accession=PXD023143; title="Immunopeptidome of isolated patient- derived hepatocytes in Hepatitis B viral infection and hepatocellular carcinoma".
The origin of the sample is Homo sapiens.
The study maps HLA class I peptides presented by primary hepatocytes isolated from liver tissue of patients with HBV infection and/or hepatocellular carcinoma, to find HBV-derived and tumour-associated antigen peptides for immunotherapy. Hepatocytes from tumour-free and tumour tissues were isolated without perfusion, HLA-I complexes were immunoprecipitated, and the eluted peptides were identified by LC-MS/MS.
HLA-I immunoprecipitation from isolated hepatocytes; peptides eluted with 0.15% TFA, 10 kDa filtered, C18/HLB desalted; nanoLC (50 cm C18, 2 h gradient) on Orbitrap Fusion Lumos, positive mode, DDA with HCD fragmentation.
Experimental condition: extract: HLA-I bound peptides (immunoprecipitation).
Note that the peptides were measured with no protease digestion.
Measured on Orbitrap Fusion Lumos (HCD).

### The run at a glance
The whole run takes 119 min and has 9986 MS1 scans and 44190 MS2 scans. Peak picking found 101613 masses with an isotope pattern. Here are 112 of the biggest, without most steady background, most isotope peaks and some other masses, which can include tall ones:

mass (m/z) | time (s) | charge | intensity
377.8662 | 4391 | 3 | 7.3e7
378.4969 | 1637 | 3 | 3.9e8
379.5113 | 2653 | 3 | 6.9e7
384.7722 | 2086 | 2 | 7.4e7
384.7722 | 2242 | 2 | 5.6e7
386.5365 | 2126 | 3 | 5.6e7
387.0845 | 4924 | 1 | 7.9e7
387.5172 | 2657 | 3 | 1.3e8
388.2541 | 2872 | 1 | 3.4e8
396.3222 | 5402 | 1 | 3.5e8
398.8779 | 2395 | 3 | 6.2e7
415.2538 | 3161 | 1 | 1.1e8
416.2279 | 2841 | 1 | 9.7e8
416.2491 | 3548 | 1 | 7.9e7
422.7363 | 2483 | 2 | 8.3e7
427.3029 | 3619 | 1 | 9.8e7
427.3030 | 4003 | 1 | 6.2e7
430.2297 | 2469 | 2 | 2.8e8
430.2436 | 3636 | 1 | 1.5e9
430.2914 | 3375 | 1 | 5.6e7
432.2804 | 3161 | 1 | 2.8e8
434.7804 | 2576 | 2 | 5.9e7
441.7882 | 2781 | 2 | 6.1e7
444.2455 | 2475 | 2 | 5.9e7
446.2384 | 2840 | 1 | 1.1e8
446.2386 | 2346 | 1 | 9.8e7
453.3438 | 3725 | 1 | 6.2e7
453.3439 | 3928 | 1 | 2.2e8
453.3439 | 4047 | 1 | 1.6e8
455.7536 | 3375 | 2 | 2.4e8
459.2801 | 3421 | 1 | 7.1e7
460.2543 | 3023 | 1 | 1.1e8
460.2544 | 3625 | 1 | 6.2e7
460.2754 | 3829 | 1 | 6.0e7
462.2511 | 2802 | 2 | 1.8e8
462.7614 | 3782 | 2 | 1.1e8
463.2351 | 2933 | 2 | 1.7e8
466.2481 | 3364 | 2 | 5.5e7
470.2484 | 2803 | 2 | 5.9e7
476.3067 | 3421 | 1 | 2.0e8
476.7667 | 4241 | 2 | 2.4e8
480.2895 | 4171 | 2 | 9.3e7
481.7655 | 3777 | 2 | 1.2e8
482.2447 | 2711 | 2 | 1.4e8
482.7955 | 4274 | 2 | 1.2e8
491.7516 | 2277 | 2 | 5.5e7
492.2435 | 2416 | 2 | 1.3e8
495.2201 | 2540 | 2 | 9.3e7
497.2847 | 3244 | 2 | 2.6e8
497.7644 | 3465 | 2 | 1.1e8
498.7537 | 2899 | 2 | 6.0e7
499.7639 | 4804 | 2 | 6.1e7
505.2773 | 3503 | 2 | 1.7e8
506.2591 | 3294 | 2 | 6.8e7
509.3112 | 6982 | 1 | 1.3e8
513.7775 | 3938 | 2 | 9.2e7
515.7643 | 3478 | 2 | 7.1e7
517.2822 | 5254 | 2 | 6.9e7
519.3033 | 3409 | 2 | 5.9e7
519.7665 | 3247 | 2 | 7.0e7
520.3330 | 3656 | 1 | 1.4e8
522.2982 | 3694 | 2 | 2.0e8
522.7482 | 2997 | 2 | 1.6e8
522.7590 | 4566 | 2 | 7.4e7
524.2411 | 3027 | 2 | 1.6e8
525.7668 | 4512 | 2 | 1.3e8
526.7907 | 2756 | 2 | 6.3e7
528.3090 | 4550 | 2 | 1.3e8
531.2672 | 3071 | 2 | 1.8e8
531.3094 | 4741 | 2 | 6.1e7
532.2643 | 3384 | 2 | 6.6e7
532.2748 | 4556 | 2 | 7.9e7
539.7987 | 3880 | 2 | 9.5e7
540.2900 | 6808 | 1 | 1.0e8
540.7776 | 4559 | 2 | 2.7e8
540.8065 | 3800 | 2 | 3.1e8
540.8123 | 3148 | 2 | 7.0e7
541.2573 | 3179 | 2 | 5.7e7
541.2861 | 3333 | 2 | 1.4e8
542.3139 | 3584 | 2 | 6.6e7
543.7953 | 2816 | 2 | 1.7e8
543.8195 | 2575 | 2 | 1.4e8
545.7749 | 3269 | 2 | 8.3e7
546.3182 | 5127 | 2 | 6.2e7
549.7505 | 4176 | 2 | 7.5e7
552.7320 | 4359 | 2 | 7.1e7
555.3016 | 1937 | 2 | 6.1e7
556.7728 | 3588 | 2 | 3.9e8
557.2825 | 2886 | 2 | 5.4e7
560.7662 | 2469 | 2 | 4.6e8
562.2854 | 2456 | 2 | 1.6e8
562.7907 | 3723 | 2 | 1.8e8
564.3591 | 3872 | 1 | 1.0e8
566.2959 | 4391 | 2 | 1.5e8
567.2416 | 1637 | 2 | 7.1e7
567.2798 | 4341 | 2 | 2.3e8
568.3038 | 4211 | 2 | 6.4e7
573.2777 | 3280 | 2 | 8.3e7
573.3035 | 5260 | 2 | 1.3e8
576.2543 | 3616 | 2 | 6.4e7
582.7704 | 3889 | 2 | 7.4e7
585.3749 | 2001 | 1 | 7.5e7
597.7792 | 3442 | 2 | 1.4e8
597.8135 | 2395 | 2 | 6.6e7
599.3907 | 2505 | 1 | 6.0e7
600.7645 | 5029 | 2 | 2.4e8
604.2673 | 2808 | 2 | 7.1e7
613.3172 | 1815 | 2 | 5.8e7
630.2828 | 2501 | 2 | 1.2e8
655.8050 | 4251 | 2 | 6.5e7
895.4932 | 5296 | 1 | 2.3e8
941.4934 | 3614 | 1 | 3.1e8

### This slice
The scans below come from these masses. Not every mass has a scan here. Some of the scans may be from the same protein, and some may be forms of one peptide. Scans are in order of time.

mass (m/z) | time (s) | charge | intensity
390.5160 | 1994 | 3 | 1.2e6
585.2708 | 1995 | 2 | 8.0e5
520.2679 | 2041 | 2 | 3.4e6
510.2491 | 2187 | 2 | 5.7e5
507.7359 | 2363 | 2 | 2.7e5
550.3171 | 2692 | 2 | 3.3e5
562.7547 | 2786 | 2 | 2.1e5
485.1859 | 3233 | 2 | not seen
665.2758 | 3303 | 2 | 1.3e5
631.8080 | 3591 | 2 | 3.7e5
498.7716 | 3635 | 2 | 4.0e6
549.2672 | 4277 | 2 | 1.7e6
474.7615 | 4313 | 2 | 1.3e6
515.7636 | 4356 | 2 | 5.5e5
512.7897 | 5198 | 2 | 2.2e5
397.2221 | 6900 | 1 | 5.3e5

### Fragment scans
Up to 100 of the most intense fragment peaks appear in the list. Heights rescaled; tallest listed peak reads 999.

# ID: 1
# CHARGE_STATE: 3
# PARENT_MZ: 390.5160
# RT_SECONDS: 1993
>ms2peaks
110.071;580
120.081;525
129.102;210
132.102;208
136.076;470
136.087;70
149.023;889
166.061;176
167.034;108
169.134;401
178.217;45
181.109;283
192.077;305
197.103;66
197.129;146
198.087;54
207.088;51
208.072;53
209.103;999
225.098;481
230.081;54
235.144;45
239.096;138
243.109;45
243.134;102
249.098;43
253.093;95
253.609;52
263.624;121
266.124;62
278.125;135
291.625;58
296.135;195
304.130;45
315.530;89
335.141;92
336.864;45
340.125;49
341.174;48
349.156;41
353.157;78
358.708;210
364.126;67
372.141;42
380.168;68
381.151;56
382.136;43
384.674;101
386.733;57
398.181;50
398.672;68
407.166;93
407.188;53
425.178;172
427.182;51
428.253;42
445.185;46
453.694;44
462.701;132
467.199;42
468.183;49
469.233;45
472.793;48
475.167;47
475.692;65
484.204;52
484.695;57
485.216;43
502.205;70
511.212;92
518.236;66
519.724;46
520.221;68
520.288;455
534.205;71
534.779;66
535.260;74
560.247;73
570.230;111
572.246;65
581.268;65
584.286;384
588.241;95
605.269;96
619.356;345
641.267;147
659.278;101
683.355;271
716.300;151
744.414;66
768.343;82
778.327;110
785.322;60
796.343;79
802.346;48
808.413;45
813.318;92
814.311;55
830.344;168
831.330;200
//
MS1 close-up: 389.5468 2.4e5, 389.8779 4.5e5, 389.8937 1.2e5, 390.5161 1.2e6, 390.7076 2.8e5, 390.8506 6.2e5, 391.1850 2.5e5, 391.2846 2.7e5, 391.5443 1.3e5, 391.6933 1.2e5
Fragment assignments: {"y1 +L": 132.10, "b2 +AH": 209.10, "b3 +S": 296.14, "b4 +E": 425.18, "b5 +F": 572.25, "b6 +S": 659.28, "b7 +H": 796.34, "b7 2+": 398.67, "b8 2+ +Q": 462.70, "b9 2+ +N": 519.72, "y5-NH3": 581.27, "b3-H2O": 278.13, "b4-H2O": 407.17, "b6-H2O": 641.27, "b7-H2O": 778.33, "b8-H2O 2+": 453.69, "b9-NH3 2+": 511.21, "a2": 181.11, "a7": 768.34, "SHQ internal": 353.16, "HQN internal": 380.17, "SHQN internal": 467.20, "Imm-H": 110.07, "Imm-F": 120.08}
Ranking: {"AHSEFSHQNL": "high, 99%"}
Protein: Cytochrome P450 2B6 (CYP2B6, P20813)

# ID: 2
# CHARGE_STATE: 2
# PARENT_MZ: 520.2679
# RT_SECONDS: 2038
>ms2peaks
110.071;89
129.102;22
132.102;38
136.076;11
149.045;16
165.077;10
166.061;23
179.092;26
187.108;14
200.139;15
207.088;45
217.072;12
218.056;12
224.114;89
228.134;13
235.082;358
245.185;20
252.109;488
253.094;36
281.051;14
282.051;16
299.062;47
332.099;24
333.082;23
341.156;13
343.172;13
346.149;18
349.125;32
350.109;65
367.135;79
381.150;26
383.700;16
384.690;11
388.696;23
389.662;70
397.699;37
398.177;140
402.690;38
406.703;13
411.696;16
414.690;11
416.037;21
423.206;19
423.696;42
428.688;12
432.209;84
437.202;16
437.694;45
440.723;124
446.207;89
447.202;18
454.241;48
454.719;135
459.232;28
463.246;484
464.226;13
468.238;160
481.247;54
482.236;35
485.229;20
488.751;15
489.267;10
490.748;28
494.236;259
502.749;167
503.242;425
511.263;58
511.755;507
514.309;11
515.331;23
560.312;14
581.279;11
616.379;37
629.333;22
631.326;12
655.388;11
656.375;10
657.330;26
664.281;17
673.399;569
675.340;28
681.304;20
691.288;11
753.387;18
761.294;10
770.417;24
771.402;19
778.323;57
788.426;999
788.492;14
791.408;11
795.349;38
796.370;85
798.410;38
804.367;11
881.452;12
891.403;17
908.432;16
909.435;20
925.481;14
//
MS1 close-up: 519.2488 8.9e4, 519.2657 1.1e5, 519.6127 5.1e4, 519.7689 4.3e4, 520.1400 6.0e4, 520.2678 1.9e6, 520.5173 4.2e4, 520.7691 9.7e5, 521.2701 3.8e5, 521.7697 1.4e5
Fragment assignments: {"y1 +L": 132.10, "y2 +I": 245.19, "y4 +RN": 515.33, "y5 +T": 616.38, "y6 +G": 673.40, "y7 +D": 788.43, "y8 +H": 925.48, "y8 2+": 463.25, "b2 +NH": 252.11, "b3 +D": 367.14, "b6 +GTR": 681.30, "b6 2+": 341.16, "b7 +N": 795.35, "b7 2+": 398.18, "b8 +I": 908.43, "b8 2+": 454.72, "y6-H2O": 655.39, "y6-NH3": 656.38, "y7-H2O": 770.42, "y7-NH3": 771.40, "y8-H2O 2+": 454.24, "b2-NH3": 235.08, "b3-H2O": 349.13, "b3-NH3": 350.11, "b6-NH3": 664.28, "b7-NH3": 778.32, "b7-NH3 2+": 389.66, "b8-NH3": 891.40, "b8-NH3 2+": 446.21, "a2": 224.11, "prec-H2O 2+": 511.26, "prec-NH3 2+": 511.76, "NI-CO internal": 200.14, "NI internal": 228.13, "HD internal": 253.09, "Imm-H": 110.07}
Ranking: {"NHDGTRNIL": "high, 99%"}
Protein: Dolichyl-diphosphooligosaccharide--protein glycosyltransferase subunit STT3B (STT3B, Q8TCJ2)

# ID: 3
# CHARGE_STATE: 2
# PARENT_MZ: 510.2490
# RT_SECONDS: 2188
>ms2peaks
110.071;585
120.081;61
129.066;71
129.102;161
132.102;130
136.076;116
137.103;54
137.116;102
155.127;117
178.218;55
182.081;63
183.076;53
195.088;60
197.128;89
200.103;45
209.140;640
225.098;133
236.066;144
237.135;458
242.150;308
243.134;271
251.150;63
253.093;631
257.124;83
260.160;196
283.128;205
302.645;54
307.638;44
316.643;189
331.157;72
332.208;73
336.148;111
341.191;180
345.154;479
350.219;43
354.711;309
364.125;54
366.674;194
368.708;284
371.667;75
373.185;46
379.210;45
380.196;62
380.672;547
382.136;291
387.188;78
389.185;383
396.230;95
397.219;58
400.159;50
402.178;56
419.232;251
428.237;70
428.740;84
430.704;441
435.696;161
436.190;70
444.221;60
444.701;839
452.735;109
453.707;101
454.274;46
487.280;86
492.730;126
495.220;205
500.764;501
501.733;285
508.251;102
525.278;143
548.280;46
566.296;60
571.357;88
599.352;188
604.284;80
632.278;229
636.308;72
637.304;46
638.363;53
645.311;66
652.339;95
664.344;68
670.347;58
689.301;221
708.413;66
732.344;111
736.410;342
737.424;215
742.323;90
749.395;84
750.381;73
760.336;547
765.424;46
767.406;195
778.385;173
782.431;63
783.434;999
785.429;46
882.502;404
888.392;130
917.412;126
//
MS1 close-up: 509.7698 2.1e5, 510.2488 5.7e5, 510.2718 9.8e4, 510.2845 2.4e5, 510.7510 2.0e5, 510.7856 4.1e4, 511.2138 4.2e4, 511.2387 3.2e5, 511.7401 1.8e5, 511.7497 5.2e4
Fragment assignments: {"y1 +L": 132.10, "y2 +Q": 260.16, "y5 +HGA": 525.28, "y6 +L": 638.36, "y7 +E": 767.41, "y8 2+ +H": 452.74, "b2 +DH": 253.09, "b3 +E": 382.14, "b4 +L": 495.22, "b5 +H": 632.28, "b5 2+": 316.64, "b6 +G": 689.30, "b6 2+": 345.15, "b7 +A": 760.34, "b7 2+": 380.67, "b8 +Q": 888.39, "b8 2+": 444.70, "y2-H2O": 242.15, "y2-NH3": 243.13, "y5-NH3": 508.25, "y7-H2O": 749.40, "y7-NH3": 750.38, "y8-NH3 2+": 444.22, "b3-H2O": 364.13, "b5-H2O 2+": 307.64, "b6-H2O 2+": 336.15, "b7-H2O": 742.32, "b7-H2O 2+": 371.67, "b8-H2O 2+": 435.70, "b8-NH3 2+": 436.19, "a2": 225.10, "a5": 604.28, "a7": 732.34, "prec-NH3 2+": 501.73, "GA internal": 129.07, "HG internal": 195.09, "AQ internal": 200.10, "LH internal": 251.15, "GAQ internal": 257.12, "LHGA internal": 379.21, "Imm-H": 110.07}
Ranking: {"DHELHGAQL": "high, 99%"}
Protein: Protein mono-ADP-ribosyltransferase PARP10 (PARP10, Q53GL7)

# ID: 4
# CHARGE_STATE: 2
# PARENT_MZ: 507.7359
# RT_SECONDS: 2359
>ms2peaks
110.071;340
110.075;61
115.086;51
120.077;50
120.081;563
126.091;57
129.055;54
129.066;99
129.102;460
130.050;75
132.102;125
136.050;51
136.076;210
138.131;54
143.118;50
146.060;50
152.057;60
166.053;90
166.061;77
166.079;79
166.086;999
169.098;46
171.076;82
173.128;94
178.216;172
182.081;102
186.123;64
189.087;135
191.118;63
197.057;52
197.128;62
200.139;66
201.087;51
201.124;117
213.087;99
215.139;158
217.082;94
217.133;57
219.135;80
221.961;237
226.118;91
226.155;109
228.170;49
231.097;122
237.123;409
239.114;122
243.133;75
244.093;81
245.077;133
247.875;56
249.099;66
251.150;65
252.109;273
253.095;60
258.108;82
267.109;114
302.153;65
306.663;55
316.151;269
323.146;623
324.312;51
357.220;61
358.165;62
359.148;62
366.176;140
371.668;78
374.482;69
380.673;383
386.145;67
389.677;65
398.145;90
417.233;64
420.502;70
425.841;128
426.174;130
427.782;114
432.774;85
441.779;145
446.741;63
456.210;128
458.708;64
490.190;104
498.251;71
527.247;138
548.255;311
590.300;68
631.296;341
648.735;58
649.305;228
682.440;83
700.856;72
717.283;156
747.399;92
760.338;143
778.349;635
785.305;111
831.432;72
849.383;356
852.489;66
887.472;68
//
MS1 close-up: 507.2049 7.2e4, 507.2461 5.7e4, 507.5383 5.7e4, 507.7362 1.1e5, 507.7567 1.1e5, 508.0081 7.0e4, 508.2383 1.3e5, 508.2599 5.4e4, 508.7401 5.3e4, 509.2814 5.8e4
Fragment assignments: {"y1 +F": 166.09, "y2 +A": 237.12, "b2 +NH": 252.11, "b3 +A": 323.15, "b5 2+ +PG": 239.11, "b6 +A": 548.26, "b7 +T": 649.31, "b8 +E": 778.35, "b8 2+": 389.68, "b9 +A": 849.38, "b7-H2O": 631.30, "b7-H2O 2+": 316.15, "b8-H2O": 760.34, "b8-H2O 2+": 380.67, "GA internal": 129.07, "AP internal": 169.10, "EA internal": 201.09, "TE-H2O internal": 213.09, "APG internal": 226.12, "TE internal": 231.10, "PGATE internal": 456.21, "PGATEA internal": 527.25, "Imm-H": 110.07, "Imm-F": 120.08}
Ranking: {"NHAPGATEAF": "high, 99%"}
Protein: DnaJ homolog subfamily B member 12 (DNAJB12, Q9NXW2)

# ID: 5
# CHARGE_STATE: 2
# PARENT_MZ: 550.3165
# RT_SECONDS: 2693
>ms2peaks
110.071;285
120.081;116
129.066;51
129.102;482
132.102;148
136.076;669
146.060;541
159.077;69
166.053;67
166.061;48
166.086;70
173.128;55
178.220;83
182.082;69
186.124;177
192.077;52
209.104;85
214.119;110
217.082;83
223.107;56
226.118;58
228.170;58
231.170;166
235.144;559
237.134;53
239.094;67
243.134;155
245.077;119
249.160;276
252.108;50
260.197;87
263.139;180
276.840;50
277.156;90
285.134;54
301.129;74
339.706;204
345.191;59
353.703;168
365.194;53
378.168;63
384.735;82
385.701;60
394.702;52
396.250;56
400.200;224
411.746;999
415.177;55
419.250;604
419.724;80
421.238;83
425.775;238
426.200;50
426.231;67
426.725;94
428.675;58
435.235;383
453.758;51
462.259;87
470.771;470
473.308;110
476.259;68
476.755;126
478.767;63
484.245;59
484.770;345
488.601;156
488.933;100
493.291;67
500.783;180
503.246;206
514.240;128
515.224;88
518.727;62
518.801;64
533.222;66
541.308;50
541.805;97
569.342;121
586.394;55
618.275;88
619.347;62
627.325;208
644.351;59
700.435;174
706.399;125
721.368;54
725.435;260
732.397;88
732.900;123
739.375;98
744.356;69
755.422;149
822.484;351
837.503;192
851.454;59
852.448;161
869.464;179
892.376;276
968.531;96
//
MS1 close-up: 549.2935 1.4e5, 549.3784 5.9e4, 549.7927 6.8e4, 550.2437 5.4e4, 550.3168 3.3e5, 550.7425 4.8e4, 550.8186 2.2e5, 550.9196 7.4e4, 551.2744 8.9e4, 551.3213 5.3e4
Fragment assignments: {"y1 +I": 132.10, "y2 +V": 231.17, "y4 +KN": 473.31, "y5 +L": 586.39, "y6 +N": 700.44, "y7 +H": 837.50, "y7 2+": 419.25, "y8 2+ +Y": 500.78, "b2 +VY": 263.14, "b3 +H": 400.20, "b4 +N": 514.24, "b5 +L": 627.33, "b6 +K": 755.42, "b7 +N": 869.46, "b7 2+": 435.24, "b8 +V": 968.53, "b8 2+": 484.77, "b7-H2O": 851.45, "b7-H2O 2+": 426.23, "b7-NH3 2+": 426.73, "b8-NH3 2+": 476.26, "a2": 235.14, "prec-H2O 2+": 541.31, "prec-NH3 2+": 541.81, "HNL internal": 365.19, "HNLK internal": 493.29, "Imm-H": 110.07, "Imm-Y": 136.08}
Ranking: {"VYHNLKNVI": "high, 99%"}
Protein: Alpha-enolase (ENO1, P06733)

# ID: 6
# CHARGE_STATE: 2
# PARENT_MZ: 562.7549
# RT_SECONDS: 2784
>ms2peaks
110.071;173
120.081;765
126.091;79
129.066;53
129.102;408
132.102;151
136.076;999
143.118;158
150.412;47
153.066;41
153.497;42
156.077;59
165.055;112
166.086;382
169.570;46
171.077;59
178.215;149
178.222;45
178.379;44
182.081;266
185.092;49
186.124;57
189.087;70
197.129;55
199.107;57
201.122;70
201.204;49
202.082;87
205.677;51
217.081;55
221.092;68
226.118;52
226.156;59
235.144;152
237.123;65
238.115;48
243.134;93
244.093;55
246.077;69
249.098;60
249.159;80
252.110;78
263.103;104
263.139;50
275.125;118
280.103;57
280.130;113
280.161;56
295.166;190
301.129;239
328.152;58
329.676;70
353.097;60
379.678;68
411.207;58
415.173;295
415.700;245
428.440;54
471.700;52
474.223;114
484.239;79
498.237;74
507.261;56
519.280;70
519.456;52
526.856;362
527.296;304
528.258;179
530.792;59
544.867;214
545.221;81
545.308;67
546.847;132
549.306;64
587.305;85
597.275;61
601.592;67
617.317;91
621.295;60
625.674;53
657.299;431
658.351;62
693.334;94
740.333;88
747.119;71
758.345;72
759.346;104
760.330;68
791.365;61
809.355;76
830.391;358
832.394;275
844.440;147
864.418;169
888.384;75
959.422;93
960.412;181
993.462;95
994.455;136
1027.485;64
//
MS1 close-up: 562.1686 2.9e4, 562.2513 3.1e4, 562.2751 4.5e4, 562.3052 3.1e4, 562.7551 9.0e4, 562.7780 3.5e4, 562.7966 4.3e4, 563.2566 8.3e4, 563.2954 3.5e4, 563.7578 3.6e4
Fragment assignments: {"y1 +F": 166.09, "y2 +N": 280.13, "b2 +YH": 301.13, "b3 +N": 415.17, "b4 +I": 528.26, "b5 +E": 657.30, "b6 +T": 758.35, "b6 2+": 379.68, "b8 +SN": 959.42, "y2-NH3": 263.10, "b6-H2O": 740.33, "b8-NH3 2+": 471.70, "Imm-H": 110.07, "Imm-F": 120.08, "Imm-Y": 136.08}
Ranking: {"YHNIETSNF": "high, 99%"}
Protein: ATP-binding cassette sub-family C member 8 (ABCC8, Q09428) (or a close relative)

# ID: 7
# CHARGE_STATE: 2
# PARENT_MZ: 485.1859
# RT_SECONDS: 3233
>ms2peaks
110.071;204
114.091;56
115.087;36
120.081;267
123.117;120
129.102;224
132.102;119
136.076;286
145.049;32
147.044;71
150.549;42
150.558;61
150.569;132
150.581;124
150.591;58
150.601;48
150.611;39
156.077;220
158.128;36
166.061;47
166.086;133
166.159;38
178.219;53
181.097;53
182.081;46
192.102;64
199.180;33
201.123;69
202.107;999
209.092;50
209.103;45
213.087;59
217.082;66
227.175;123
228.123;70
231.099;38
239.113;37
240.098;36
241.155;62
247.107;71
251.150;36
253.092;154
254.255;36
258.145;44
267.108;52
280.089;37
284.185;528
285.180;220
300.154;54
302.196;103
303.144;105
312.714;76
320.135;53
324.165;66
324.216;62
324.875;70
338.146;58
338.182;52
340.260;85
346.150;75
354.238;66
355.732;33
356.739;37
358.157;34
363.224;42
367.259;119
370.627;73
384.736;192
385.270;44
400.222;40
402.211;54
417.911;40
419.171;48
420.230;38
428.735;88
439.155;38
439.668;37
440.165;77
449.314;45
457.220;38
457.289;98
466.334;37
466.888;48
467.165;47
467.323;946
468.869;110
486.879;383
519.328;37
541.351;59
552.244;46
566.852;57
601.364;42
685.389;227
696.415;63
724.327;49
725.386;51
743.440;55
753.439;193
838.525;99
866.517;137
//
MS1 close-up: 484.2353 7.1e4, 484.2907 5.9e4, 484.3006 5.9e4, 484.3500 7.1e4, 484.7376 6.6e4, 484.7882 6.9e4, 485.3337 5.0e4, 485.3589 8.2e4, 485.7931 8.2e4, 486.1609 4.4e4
Fragment assignments: nothing assigned
Ranking: none found

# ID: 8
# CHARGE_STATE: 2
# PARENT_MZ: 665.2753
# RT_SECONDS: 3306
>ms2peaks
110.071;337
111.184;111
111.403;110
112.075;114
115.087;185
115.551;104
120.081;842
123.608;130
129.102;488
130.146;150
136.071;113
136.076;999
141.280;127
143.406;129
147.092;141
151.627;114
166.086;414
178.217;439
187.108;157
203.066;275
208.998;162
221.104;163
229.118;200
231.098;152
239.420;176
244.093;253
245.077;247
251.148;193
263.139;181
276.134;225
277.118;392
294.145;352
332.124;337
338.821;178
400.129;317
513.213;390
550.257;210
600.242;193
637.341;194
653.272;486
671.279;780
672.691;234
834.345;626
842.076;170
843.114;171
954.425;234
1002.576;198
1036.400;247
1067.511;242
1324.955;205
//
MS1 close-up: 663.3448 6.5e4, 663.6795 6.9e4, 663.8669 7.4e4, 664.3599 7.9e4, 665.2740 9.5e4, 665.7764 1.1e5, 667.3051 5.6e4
Fragment assignments: {"y1 +F": 166.09, "y2 +Q": 294.15, "b3 +M[Oxidation]HD": 400.13, "b4 +L": 513.21, "b5 +S": 600.24, "b6 +A": 671.28, "b7 +Y": 834.35, "b9 +SD": 1036.40, "y2-H2O": 276.13, "y2-NH3": 277.12, "b2-CH4SO": 221.10, "b6-H2O": 653.27, "SD internal": 203.07, "DL internal": 229.12, "DQ internal": 244.09, "Imm-H": 110.07, "Imm-F": 120.08, "Imm-Y": 136.08}
Ranking: {"M[Oxidation]HDLSAYSDQF": "high, 99%"}
Protein: Exocyst complex component 4 (EXOC4, Q96A65)

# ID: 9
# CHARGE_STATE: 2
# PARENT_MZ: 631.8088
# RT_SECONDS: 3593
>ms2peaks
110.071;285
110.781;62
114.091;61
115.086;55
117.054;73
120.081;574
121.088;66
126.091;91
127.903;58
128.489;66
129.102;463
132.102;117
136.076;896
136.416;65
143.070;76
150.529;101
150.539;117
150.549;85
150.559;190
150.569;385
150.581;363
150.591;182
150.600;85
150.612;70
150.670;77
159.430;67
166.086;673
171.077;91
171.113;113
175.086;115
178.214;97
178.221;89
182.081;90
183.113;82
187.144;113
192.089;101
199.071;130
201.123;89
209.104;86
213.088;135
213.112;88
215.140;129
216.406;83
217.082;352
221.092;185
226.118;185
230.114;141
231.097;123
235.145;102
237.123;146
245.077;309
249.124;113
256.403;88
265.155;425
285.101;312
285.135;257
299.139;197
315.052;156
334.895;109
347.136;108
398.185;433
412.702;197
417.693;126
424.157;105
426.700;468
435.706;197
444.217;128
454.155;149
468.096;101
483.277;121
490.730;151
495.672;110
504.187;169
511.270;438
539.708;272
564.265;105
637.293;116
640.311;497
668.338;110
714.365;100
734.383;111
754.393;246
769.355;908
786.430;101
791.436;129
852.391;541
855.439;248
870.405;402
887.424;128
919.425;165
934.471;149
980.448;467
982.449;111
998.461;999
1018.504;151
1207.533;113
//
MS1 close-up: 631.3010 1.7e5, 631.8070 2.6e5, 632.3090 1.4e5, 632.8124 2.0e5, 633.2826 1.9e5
Fragment assignments: {"y1 +F": 166.09, "y2 +V": 265.16, "b2 +M[Oxidation]H": 285.10, "b3 +I": 398.19, "b4 +I": 511.27, "b5 +E": 640.31, "b6 +E": 769.36, "b7 +T": 870.41, "b7 2+": 435.71, "b8 +Q": 998.46, "b7-H2O": 852.39, "b7-H2O 2+": 426.70, "b8-H2O": 980.45, "b8-H2O 2+": 490.73, "a4": 483.28, "ET-H2O internal": 213.09, "TQ internal": 230.11, "ET internal": 231.10, "Imm-H": 110.07, "Imm-F": 120.08}
Ranking: {"M[Oxidation]HIIEETQVF": "high, 99%"}
Protein: Semaphorin-4G (SEMA4G, Q9NTN9)

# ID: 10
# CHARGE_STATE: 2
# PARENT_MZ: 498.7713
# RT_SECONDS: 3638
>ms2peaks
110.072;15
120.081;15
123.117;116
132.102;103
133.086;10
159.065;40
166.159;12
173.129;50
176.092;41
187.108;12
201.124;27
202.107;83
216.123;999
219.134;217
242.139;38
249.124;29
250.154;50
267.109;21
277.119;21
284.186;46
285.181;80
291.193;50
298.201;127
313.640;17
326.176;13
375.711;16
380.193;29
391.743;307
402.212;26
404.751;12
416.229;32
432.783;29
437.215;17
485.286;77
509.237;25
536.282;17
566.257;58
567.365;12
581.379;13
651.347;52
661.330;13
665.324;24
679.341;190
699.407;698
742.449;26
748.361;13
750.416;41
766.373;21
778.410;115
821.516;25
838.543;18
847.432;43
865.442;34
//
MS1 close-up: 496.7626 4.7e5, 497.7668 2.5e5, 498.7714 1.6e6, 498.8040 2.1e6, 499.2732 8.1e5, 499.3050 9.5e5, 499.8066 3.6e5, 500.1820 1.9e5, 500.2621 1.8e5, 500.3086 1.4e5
Fragment assignments: {"y1 +L": 132.10, "y2 +S": 219.13, "b3 +LEH": 380.19, "b4 +E": 509.24, "b5 +G": 566.26, "b6 +L": 679.34, "b7 +V": 778.41, "b8 +S": 865.44, "y2-H2O": 201.12, "b6-H2O": 661.33, "b8-H2O": 847.43, "a6": 651.35, "a7": 750.42, "HEGL internal": 437.22, "Imm-H": 110.07}
Ranking: {"LEHEGLVSL": "high, 99%"}
Protein: Protein mono-ADP-ribosyltransferase PARP10 (PARP10, Q53GL7)

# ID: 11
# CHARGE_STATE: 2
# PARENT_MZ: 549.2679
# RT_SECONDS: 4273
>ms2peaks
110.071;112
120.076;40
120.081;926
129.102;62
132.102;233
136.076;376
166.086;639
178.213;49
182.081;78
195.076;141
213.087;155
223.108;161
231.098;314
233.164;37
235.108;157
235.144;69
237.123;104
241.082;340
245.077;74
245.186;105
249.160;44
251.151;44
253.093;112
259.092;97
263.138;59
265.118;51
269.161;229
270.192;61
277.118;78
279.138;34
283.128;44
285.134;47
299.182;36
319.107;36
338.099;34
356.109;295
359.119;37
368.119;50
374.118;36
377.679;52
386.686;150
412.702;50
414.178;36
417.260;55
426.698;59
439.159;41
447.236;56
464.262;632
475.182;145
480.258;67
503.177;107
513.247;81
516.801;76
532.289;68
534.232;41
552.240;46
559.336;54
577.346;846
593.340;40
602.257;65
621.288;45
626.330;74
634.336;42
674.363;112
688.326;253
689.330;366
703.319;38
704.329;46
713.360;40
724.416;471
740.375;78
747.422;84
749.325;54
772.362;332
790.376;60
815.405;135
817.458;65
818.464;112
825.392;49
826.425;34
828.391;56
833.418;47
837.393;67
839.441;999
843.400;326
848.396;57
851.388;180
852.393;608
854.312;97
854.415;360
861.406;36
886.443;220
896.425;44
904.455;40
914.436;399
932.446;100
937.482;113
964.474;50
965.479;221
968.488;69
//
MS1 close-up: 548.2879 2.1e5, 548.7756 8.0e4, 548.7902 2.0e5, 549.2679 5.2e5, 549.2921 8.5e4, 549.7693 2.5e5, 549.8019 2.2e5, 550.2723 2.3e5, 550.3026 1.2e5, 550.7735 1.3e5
Fragment assignments: {"y1 +F": 166.09, "y2 +A": 237.12, "y4 +RA": 464.26, "y5 +I": 577.35, "y6 +F": 724.42, "y7 +D": 839.44, "y8 +E": 968.49, "b2 +EE": 259.09, "b3 +D": 374.12, "b6 +FIR": 790.38, "b7 +A": 861.41, "b8 +A": 932.45, "y4-NH3": 447.24, "b2-H2O": 241.08, "b3-H2O": 356.11, "b4-H2O": 503.18, "b6-H2O": 772.36, "b6-H2O 2+": 386.69, "b7-H2O": 843.40, "b8-H2O": 914.44, "a2": 231.10, "a7": 833.42, "a8": 904.46, "ED internal": 245.08, "IR internal": 270.19, "RAA internal": 299.18, "FIR internal": 417.26, "DFIR internal": 532.29, "Imm-F": 120.08}
Ranking: {"EEDFIRAAF": "high, 99%"}
Protein: Exocyst complex component 4 (EXOC4, Q96A65)

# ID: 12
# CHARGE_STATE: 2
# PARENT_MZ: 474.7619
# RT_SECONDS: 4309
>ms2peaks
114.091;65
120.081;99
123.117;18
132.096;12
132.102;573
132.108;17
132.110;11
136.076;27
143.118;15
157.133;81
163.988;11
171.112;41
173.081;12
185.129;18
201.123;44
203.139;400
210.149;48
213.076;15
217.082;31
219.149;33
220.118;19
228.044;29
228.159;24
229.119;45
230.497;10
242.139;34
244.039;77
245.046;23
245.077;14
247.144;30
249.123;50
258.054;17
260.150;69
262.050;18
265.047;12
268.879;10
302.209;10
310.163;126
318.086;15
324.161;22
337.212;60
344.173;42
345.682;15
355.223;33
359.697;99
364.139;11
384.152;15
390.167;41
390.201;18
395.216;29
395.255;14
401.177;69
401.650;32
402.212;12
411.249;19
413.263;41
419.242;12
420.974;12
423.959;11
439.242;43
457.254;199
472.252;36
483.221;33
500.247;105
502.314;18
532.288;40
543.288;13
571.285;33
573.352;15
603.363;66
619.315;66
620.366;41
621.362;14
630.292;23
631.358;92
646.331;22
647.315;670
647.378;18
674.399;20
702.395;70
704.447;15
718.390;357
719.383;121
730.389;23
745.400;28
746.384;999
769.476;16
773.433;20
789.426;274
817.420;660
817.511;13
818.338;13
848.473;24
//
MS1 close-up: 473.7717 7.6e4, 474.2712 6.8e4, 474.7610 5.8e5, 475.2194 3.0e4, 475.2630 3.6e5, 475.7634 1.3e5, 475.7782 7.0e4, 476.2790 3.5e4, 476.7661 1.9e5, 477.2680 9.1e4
Fragment assignments: {"y1 +L": 132.10, "y2 +A": 203.14, "y3 +V": 302.21, "y6 +RVF": 704.45, "b2 +DE": 245.08, "b3 +R": 401.18, "b4 +V": 500.25, "b5 +F": 647.32, "b5 2+": 324.16, "b6 +V": 746.38, "b7 +A": 817.42, "y1-H2O": 114.09, "y2-H2O": 185.13, "b3-NH3": 384.15, "b4-NH3": 483.22, "b5-NH3": 630.29, "a2": 217.08, "a4": 472.25, "a6": 718.39, "a7": 789.43, "VA-CO internal": 143.12, "VA internal": 171.11, "VF-CO internal": 219.15, "VF internal": 247.14, "RVFV internal": 502.31, "ERVF internal": 532.29, "Imm-F": 120.08}
Ranking: {"DERVFVAL": "high, 99%"}
Protein: Dolichyl-diphosphooligosaccharide--protein glycosyltransferase subunit STT3B (STT3B, Q8TCJ2)

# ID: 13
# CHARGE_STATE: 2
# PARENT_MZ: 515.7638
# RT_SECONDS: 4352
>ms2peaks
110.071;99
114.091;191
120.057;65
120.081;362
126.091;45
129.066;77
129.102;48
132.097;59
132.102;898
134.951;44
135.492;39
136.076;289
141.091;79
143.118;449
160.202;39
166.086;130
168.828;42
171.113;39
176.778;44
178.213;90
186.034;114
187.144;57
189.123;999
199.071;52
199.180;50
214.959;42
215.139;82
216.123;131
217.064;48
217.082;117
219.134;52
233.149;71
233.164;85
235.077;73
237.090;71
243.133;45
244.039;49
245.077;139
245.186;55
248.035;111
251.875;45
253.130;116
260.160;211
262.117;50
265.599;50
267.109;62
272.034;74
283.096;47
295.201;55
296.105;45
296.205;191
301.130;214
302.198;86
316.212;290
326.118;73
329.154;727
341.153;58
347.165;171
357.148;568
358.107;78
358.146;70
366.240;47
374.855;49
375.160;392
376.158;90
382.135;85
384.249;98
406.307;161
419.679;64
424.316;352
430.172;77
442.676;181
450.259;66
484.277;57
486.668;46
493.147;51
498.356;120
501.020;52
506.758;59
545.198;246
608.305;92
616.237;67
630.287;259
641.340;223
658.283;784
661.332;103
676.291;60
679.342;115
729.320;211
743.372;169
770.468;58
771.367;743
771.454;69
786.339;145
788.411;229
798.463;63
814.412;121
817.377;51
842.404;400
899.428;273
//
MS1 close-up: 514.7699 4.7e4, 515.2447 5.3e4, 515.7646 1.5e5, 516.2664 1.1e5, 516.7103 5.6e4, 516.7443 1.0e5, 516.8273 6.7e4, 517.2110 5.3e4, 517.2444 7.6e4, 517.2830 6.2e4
Fragment assignments: {"y1 +L": 132.10, "y2 +G": 189.12, "y3 +A": 260.16, "b2 +YH": 301.13, "b3 +E": 430.17, "b4 +D": 545.20, "b5 +L": 658.28, "b6 +L": 771.37, "b7 +A": 842.40, "b8 +G": 899.43, "y1-H2O": 114.09, "y2-H2O": 171.11, "a5": 630.29, "a6": 743.37, "a7": 814.41, "prec-H2O 2+": 506.76, "HED internal": 382.14, "Imm-H": 110.07, "Imm-Y": 136.08}
Ranking: {"YHEDLLAGL": "high, 99%"}
Protein: Protein mono-ADP-ribosyltransferase PARP10 (PARP10, Q53GL7)

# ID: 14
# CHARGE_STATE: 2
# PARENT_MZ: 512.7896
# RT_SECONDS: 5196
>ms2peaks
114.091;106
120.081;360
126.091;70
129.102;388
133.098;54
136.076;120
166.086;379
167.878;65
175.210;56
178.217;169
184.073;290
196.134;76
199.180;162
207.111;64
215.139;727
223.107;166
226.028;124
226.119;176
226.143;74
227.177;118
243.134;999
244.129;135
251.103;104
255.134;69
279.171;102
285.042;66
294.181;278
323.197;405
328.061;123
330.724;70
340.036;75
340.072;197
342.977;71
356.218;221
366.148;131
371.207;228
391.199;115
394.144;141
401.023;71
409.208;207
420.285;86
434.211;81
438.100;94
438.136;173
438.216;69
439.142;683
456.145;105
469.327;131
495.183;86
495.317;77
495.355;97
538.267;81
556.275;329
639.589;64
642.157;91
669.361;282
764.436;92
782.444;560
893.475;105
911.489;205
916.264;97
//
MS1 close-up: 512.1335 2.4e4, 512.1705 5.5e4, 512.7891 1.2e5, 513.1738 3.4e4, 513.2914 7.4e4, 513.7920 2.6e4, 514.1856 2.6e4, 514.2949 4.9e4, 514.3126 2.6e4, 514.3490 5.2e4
Fragment assignments: {"y1 +F": 166.09, "y2 +K": 294.18, "y3 +D": 409.21, "y4 +F": 556.28, "y5 +L": 669.36, "y6 +L": 782.44, "y7 +E": 911.49, "b2 +LE": 243.13, "b3 +L": 356.22, "y3-H2O": 391.20, "y4-H2O": 538.27, "y6-H2O": 764.44, "y7-H2O": 893.48, "a2": 215.14, "LL-CO internal": 199.18, "LL internal": 227.18, "DK internal": 244.13, "Imm-F": 120.08}
Ranking: {"LELLFDKF": "high, 99%"}
Protein: Exocyst complex component 4 (EXOC4, Q96A65)

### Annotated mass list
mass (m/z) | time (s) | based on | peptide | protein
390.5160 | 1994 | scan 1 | AHSEFSHQNL | CYP2B6
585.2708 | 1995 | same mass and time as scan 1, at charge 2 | AHSEFSHQNL | CYP2B6
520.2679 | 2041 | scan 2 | NHDGTRNIL | STT3B
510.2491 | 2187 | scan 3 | DHELHGAQL | PARP10
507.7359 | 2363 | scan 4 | NHAPGATEAF | DNAJB12
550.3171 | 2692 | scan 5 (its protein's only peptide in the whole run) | VYHNLKNVI | ENO1 (rests on one peptide)
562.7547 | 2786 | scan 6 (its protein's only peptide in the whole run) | YHNIETSNF | ABCC8 (or a close relative) (rests on one peptide)
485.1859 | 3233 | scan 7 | unknown | -
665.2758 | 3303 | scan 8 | M[Oxidation]HDLSAYSDQF | EXOC4
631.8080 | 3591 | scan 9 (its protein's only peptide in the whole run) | M[Oxidation]HIIEETQVF | SEMA4G (rests on one peptide)
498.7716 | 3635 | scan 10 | LEHEGLVSL | PARP10
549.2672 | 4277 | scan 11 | EEDFIRAAF | EXOC4
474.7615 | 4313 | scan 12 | DERVFVAL | STT3B
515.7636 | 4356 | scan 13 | YHEDLLAGL | PARP10
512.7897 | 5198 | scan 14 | LELLFDKF | EXOC4
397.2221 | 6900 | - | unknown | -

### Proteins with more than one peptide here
- Scans 2 and 12: 2 peptides of Dolichyl-diphosphooligosaccharide--protein glycosyltransferase subunit STT3B (STT3B, Q8TCJ2). These scans cover residues 438-445 and 573-581 of its 826 residues.
- Scans 3, 10 and 13: 3 peptides of Protein mono-ADP-ribosyltransferase PARP10 (PARP10, Q53GL7). These scans cover residues 70-78, 357-365 and 461-469 of its 1025 residues.
- Scans 8, 11 and 14: 3 peptides of Exocyst complex component 4 (EXOC4, Q96A65). These scans cover residues 342-349, 594-604 and 671-679 of its 974 residues.